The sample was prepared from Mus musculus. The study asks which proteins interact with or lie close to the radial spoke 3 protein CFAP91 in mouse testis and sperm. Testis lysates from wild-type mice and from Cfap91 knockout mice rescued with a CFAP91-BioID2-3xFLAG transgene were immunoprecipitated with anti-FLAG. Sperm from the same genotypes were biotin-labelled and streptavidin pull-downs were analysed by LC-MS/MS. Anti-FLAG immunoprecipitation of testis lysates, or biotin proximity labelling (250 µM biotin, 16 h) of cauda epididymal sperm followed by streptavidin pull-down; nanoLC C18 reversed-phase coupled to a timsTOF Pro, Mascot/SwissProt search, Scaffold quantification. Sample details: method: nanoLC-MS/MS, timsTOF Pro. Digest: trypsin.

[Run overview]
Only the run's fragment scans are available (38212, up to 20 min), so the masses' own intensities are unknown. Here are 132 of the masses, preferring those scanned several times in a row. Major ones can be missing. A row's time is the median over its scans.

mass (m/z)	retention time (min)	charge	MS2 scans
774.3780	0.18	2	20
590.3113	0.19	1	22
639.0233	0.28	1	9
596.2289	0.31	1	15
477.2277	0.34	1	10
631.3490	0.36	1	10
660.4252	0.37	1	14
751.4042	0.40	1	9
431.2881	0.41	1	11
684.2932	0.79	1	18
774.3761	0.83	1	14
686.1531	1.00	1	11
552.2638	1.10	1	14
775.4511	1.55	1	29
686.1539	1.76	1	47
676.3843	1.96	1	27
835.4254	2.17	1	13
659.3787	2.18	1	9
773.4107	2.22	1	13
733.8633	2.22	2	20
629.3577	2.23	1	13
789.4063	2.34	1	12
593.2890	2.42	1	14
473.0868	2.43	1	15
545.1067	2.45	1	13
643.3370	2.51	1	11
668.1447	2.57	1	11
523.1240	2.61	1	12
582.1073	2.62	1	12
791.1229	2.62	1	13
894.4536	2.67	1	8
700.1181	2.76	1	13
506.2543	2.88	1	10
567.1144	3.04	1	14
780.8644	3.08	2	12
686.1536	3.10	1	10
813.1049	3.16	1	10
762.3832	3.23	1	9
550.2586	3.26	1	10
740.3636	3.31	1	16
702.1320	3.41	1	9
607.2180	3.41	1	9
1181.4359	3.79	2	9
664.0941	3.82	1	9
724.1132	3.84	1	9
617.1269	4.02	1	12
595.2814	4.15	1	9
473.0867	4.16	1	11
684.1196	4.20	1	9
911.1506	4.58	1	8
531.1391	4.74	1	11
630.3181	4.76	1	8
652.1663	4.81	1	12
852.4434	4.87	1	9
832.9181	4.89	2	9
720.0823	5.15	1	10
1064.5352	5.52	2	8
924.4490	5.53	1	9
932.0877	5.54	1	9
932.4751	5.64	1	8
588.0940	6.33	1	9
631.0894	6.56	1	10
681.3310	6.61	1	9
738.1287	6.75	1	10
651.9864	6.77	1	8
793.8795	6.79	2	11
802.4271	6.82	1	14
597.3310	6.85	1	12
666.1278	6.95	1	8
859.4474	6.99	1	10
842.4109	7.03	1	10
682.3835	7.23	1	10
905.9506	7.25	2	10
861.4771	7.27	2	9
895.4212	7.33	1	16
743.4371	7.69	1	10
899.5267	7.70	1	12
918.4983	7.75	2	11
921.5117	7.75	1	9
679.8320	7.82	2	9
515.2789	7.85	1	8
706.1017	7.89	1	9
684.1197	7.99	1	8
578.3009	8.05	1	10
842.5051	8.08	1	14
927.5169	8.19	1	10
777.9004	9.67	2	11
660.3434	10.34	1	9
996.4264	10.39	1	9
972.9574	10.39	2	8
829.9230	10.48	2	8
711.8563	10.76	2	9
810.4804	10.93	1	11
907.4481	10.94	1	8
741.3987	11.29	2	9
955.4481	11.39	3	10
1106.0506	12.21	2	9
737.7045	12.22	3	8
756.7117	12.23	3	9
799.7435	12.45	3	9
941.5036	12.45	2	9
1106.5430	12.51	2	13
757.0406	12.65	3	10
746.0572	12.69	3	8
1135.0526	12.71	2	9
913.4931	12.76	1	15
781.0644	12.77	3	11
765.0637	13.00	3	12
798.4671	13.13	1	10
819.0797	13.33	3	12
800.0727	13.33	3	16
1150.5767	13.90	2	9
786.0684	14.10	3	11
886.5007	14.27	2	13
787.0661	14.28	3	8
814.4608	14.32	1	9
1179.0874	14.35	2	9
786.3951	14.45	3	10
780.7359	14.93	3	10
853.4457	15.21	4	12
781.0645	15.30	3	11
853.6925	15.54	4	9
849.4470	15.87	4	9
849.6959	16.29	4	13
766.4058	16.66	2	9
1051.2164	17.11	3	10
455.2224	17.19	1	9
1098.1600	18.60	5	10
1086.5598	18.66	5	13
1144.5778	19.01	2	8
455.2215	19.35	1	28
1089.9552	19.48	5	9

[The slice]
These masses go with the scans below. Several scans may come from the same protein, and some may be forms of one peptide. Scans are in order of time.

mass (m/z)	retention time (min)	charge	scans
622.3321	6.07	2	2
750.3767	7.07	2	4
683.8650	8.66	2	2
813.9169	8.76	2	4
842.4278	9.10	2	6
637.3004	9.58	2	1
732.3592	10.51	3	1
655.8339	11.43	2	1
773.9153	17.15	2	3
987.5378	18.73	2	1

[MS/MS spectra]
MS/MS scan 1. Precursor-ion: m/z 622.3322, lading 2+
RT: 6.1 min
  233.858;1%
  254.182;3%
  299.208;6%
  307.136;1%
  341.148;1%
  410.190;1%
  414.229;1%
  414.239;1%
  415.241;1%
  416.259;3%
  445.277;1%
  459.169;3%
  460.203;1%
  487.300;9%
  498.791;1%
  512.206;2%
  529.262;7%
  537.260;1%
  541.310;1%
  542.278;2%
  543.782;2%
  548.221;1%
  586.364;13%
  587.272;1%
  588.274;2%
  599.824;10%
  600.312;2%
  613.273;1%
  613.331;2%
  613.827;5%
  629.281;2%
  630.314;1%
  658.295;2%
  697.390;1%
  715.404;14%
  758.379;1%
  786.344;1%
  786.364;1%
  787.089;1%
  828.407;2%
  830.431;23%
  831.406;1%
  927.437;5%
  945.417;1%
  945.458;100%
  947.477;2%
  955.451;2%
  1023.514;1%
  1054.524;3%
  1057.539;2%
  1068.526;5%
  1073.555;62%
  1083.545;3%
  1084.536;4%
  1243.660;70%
Explained peaks:
| m/z | ion |
|---|---|
| 416.259 | y3 +QLR |
| 487.300 | y4 +A |
| 586.364 | y5 +V |
| 715.404 | y6 +E |
| 830.431 | y7 +D |
| 945.458 | y8 +D |
| 1073.555 | y9 +K |
| 299.208 | b2 +(+57.02)-LK |
| 414.239 | b3 +D |
| 529.262 | b4 +D |
| 658.295 | b5 +E |
| 828.407 | b7 +VA |
| 697.390 | y6-H2O |
| 927.437 | y8-H2O |
| 613.331 | prec-H2O 2+ |
| 613.827 | prec-NH3 2+ |
| 1243.660 | prec |
| 459.169 | int DDEV |
Top candidate: (+57.02)-LKDDEVAQLR (likely)

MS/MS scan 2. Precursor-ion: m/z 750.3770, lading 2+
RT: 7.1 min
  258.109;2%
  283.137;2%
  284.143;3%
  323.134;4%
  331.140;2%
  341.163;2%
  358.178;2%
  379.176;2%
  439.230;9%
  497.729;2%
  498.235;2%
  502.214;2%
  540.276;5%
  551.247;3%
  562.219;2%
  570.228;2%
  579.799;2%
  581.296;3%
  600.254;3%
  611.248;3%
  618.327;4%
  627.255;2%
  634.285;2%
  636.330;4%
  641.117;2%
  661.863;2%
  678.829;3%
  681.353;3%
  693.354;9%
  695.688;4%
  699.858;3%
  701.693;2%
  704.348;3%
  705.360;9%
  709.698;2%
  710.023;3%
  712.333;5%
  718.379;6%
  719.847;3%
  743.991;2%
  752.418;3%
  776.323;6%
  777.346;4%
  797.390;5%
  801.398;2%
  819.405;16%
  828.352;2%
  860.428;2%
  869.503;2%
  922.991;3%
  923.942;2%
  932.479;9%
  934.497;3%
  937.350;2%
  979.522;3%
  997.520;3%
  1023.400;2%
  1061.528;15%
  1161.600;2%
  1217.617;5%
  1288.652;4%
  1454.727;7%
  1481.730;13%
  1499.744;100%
Explained peaks:
| m/z | ion |
|---|---|
| 618.327 | y5 |
| 705.360 | y6 +S |
| 819.405 | y7 +N |
| 932.479 | y8 +L |
| 1061.528 | y9 +E |
| 1217.617 | y11 +GV |
| 1288.652 | y12 +A |
| 693.354 | y13 2+ +P |
| 283.137 | b3 +(+57.02)-GPA |
| 439.230 | b5 +GV |
| 681.353 | b7 +EL |
| 801.398 | y7-H2O |
| 718.379 | prec-CH4SO 2+ |
| 1499.744 | prec |
Top candidate: (+57.02)-GPAGVELNSM(+15.99)QPVK (probable)

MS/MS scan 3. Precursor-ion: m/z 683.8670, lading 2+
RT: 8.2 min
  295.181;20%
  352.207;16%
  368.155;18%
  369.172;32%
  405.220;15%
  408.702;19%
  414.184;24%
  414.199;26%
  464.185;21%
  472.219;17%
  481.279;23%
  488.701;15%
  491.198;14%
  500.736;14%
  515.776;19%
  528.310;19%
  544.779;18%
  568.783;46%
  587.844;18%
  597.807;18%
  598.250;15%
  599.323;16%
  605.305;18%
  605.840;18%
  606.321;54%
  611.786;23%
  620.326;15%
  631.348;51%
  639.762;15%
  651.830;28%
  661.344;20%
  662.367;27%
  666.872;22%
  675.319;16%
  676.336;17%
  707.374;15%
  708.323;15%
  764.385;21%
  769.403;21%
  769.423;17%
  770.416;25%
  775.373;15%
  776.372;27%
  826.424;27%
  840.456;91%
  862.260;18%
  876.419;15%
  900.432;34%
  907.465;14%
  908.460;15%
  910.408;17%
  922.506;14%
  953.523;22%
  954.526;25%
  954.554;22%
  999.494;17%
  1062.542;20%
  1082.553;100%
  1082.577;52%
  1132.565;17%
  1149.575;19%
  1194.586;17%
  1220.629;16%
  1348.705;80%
Explained peaks:
| m/z | ion |
|---|---|
| 769.423 | y7 |
| 840.456 | y8 +A |
| 953.523 | y9 +L |
| 1082.577 | y10 +E |
| 414.199 | b3 +(+57.02)-VQE |
| 1149.575 | b10 |
| 1220.629 | b11 +A |
| 515.776 | b9-H2O 2+ |
| 1132.565 | b10-NH3 |
| 954.526 | y9 isotope |
Top candidate: (+57.02)-VQELAHELATAK (possible)

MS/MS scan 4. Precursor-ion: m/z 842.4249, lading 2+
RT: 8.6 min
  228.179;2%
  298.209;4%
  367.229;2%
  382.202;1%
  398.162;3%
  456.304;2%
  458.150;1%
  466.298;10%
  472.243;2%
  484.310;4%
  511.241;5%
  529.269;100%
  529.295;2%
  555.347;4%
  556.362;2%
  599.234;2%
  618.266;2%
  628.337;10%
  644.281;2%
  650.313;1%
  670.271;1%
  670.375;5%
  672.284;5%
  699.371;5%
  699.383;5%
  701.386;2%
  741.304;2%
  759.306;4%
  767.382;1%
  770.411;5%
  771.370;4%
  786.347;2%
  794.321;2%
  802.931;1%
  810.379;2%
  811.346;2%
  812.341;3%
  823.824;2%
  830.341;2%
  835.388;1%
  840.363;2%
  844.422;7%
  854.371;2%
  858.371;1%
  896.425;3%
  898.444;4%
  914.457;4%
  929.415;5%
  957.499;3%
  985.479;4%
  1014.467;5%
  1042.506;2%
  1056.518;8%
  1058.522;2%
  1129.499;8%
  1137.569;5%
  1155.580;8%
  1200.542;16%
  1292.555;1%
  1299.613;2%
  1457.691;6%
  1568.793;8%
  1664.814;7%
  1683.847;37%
Explained peaks: nothing assigned
Top candidate: unassigned

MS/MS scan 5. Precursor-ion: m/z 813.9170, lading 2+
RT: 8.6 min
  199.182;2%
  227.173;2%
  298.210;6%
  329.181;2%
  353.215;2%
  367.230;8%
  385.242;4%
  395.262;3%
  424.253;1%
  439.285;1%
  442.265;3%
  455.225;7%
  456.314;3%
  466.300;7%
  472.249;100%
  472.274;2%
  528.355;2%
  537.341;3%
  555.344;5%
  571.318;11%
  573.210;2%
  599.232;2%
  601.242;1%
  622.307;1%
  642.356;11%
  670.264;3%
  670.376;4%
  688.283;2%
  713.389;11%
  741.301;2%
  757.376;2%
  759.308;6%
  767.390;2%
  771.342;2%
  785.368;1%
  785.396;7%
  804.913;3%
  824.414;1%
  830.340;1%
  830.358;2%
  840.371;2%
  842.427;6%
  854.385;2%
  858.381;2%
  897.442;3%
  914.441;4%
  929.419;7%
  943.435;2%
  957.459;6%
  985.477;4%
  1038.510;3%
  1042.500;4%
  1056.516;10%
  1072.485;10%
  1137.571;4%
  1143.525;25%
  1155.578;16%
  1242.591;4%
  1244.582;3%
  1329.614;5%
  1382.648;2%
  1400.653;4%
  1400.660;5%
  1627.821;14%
Explained peaks:
| m/z | ion |
|---|---|
| 472.249 | y4 |
| 571.318 | y5 +V |
| 642.356 | y6 +A |
| 713.389 | y7 +A |
| 842.427 | y8 +E |
| 957.459 | y9 +D |
| 1072.485 | y10 +D |
| 1143.525 | y11 +A |
| 1242.591 | y12 +V |
| 1329.614 | y13 +S |
| 1400.660 | y14 +A |
| 757.376 | y15 2+ +I |
| 227.173 | b2 +LI |
| 298.210 | b3 +A |
| 385.242 | b4 +S |
| 555.344 | b6 +VA |
| 670.376 | b7 +D |
| 785.396 | b8 +D |
| 914.441 | b9 +E |
| 985.477 | b10 +A |
| 1056.516 | b11 +A |
| 1155.578 | b12 +V |
| 455.225 | y4-NH3 |
| 824.414 | y8-H2O |
| 1382.648 | y14-H2O |
| 367.230 | b4-H2O |
| 466.300 | b5-H2O |
| 537.341 | b6-H2O |
| 767.390 | b8-H2O |
| 1038.510 | b11-H2O |
| 1137.571 | b12-H2O |
| 199.182 | a2 |
| 804.913 | prec-H2O 2+ |
| 329.181 | int ASVA |
Top candidate: LIASVADDEAAVPNNK (confident)

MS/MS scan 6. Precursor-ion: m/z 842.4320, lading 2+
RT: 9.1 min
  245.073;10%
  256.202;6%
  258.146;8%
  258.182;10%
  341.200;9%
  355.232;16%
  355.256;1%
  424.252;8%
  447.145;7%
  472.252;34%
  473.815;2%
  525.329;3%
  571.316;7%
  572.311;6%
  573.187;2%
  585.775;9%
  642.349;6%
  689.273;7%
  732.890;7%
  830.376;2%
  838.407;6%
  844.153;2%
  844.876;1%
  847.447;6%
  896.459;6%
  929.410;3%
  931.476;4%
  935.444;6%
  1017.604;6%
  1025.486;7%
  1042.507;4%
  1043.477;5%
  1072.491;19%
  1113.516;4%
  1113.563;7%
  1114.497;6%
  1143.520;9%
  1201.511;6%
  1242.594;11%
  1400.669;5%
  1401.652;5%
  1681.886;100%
Compared with scan 5, this peptide measures about 57.03 Da heavier. Shared peaks include scan 5's y4, y5, y6, y10, y11, y12 and y14. Moved by the same mass: scan 5's b3 to 355.232, b10 to 1042.507, b11 to 1113.563.
Explained peaks:
| m/z | ion |
|---|---|
| 472.252 | y4 |
| 571.316 | y5 +V |
| 642.349 | y6 +A |
| 1072.491 | y10 |
| 1143.520 | y11 +A |
| 1242.594 | y12 +V |
| 1400.669 | y14 +AS |
| 355.232 | b3 +(+57.02)-LIA |
| 1042.507 | b10 |
| 1113.563 | b11 +A |
| 424.252 | b4-H2O |
| 256.202 | a2 |
| 258.146 | int ASV |
Top candidate: (+57.02)-LIASVADDEAAVPNNK (likely)

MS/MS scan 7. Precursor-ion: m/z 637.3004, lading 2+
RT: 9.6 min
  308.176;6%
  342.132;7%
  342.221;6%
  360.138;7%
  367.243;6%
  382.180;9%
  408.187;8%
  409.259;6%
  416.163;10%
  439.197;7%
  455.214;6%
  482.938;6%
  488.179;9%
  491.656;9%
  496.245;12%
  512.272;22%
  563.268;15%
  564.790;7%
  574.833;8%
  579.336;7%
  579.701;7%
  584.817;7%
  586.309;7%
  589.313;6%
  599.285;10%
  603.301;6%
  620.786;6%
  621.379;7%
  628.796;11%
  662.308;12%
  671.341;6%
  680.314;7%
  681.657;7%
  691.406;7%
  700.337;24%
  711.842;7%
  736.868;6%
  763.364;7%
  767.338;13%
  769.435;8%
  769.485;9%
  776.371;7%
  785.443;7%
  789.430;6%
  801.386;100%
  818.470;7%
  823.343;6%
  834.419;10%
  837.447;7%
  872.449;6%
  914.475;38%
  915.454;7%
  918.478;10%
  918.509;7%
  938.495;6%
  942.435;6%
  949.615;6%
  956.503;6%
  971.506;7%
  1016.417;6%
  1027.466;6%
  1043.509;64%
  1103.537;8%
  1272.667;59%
Explained peaks:
| m/z | ion |
|---|---|
| 599.285 | y4 |
| 700.337 | y5 +T |
| 801.386 | y6 +T |
| 914.475 | y7 +L |
| 1043.509 | y8 +E |
| 360.138 | b3 +TEE |
| 342.132 | b3-H2O |
| 455.214 | b4-H2O |
| 628.796 | prec-NH3 2+ |
Top candidate: TEELTTNYFR (confident)

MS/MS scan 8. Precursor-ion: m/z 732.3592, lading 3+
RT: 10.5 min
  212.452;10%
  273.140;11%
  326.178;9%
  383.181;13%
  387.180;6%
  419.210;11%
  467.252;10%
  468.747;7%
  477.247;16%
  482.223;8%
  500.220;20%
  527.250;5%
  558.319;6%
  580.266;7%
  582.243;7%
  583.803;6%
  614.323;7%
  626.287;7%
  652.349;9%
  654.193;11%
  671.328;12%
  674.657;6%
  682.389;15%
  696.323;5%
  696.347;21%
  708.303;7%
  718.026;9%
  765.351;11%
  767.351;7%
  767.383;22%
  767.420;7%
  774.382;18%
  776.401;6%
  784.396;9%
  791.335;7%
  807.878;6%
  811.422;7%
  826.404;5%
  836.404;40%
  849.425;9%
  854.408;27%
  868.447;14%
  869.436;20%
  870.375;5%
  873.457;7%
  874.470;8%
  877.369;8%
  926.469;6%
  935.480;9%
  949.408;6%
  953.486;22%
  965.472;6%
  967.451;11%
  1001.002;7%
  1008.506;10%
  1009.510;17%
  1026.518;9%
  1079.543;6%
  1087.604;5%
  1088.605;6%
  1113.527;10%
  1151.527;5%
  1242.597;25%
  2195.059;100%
Explained peaks:
| m/z | ion |
|---|---|
| 682.389 | y6 |
| 811.422 | y7 +E |
| 868.447 | y8 +G |
| 1026.518 | y10 +AS |
| 1242.597 | y12 +ES |
| 671.328 | y13 2+ +V |
| 965.472 | y19 2+ |
| 1001.002 | y20 2+ +A |
| 500.220 | b4 |
| 696.347 | b6 +PV |
| 767.383 | b7 +A |
| 854.408 | b8 +S |
| 953.486 | b9 +V |
| 477.247 | b9 2+ |
| 807.878 | b16 2+ |
| 1008.506 | y10-H2O |
| 1009.510 | y10-NH3 |
| 482.223 | b4-H2O |
| 836.404 | b8-H2O |
| 935.480 | b9-H2O |
| 1151.527 | b11-H2O |
| 967.451 | b19-H2O 2+ |
| 2195.059 | prec |
Top candidate: (+57.02)-HAFSPVASVESASGETLHSPK (likely); H(+57.02)AFSPVASVESASGETLHSPK (unlikely)

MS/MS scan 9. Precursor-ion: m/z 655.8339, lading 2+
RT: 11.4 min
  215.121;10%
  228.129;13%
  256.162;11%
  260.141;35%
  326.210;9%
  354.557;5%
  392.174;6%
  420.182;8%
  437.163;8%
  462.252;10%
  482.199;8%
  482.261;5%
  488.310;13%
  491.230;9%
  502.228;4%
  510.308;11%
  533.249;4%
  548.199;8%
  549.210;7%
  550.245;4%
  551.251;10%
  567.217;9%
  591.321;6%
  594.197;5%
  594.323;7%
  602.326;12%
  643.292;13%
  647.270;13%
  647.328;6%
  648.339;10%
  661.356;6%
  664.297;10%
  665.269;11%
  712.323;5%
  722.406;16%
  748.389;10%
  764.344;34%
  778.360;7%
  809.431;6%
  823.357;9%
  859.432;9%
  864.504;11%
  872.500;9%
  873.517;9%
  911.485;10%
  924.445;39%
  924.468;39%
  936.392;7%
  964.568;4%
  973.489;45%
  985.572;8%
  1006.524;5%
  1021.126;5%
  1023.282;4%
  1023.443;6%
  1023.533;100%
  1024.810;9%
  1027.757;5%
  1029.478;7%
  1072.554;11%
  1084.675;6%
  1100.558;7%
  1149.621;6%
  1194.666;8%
Explained peaks:
| m/z | ion |
|---|---|
| 488.310 | y4 |
| 722.406 | y6 +AY |
| 809.431 | y7 +S |
| 924.468 | y8 +D |
| 1023.533 | y9 +V |
| 502.228 | b4 |
| 823.357 | b7 +SAY |
| 1006.524 | y9-NH3 |
| 260.141 | a2 |
| 647.328 | prec-NH3 2+ |
| 437.163 | int DSAY |
Top candidate: (+57.02)-MVVDSAYEVIK (likely); M(+57.02)VVDSAYEVIK (unlikely)

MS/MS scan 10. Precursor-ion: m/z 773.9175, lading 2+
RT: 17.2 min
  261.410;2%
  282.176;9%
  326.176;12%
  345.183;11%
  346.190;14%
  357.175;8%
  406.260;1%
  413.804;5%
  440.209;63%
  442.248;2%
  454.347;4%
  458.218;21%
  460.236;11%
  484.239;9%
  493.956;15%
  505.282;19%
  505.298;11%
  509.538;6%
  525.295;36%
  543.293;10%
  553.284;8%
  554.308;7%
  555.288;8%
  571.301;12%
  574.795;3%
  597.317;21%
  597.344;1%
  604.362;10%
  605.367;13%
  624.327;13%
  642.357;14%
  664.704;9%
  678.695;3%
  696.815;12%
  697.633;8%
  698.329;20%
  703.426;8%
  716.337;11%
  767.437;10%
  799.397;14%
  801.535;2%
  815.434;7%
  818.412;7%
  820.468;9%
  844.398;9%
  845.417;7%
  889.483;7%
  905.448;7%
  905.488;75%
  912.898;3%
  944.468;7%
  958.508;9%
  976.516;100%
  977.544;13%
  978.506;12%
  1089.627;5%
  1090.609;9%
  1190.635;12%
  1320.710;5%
Explained peaks:
| m/z | ion |
|---|---|
| 505.298 | y5 |
| 604.362 | y6 +V |
| 703.426 | y7 +V |
| 905.488 | y9 +SD |
| 976.516 | y10 +A |
| 1089.627 | y11 +I |
| 1190.635 | y12 +T |
| 357.175 | b3 +(+57.02)-GLE |
| 458.218 | b4 +T |
| 571.301 | b5 +I |
| 642.357 | b6 +A |
| 844.398 | b8 +SD |
| 958.508 | y10-H2O |
| 440.209 | b4-H2O |
| 553.284 | b5-H2O |
| 624.327 | b6-H2O |
Top candidate: (+57.02)-GLETIASDVVSLASK (likely)

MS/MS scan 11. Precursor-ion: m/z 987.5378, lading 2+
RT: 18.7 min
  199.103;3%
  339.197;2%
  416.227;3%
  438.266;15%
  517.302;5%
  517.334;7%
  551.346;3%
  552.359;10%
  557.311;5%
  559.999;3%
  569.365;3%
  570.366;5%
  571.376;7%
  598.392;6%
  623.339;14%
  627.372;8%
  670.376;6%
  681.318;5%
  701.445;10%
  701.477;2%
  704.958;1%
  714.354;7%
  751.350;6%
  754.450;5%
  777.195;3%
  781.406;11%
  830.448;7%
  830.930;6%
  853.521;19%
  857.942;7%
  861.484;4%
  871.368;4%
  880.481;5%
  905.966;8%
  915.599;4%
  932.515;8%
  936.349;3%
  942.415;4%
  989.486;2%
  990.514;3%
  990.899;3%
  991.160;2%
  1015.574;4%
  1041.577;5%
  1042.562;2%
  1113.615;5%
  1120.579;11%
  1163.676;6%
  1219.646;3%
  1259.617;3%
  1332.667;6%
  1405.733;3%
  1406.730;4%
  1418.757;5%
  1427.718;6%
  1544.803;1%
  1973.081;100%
Explained peaks:
| m/z | ion |
|---|---|
| 517.334 | y5 |
| 701.445 | y7 +AI |
| 861.484 | y8 +C(+57.02) |
| 932.515 | y9 +A |
| 1120.579 | y11 +GM |
| 1219.646 | y12 +V |
| 1405.733 | y14 +GQ(+0.98) |
| 781.406 | y16 2+ +GV |
| 830.930 | y17 2+ +V |
| 880.481 | y18 2+ +V |
| 569.365 | b6 |
| 1042.562 | b11 |
| 1113.615 | b12 +A |
| 1544.803 | b16 |
| 551.346 | b6-H2O |
| 1406.730 | y14 isotope |
Top candidate: ITVVGVGQ(+0.98)VGMAC(+57.02)AISILGK (possible); ITVVGVGQVGMAC(+57.02)AISILGK at M+1 (possible)

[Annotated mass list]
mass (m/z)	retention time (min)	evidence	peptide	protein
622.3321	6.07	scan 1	(+57.02)-LKDDEVAQLR (uncertain)	Ldhb, if the peptide is right
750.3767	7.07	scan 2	(+57.02)-GPAGVELNSM(+15.99)QPVK	Slc2a3
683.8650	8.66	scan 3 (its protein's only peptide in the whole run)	(+57.02)-VQELAHELATAK (only a guess)	Pex14, if the peptide is right (rests on one peptide)
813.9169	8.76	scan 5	LIASVADDEAAVPNNK	Ldhb
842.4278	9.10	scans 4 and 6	(+57.02)-LIASVADDEAAVPNNK (uncertain)	Ldhb, if the peptide is right
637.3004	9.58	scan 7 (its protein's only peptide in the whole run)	TEELTTNYFR	Serpina3a (rests on one peptide)
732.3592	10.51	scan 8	(+57.02)-HAFSPVASVESASGETLHSPK (site uncertain)	Ahsg
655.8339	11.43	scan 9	(+57.02)-MVVDSAYEVIK (uncertain)	Ldhb, if the peptide is right
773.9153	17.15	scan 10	(+57.02)-GLETIASDVVSLASK (uncertain)	Dlat, if the peptide is right
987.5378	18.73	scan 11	ITVVGVGQ(+0.98)VGMAC(+57.02)AISILGK (uncertain)	Ldhb

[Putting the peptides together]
- Scans 5 and 11: 2 peptides of L-lactate dehydrogenase B chain (Ldhb, P16125). These scans cover residues 8-43 of its 334 residues. Scans 1, 6 and 9 may belong here too.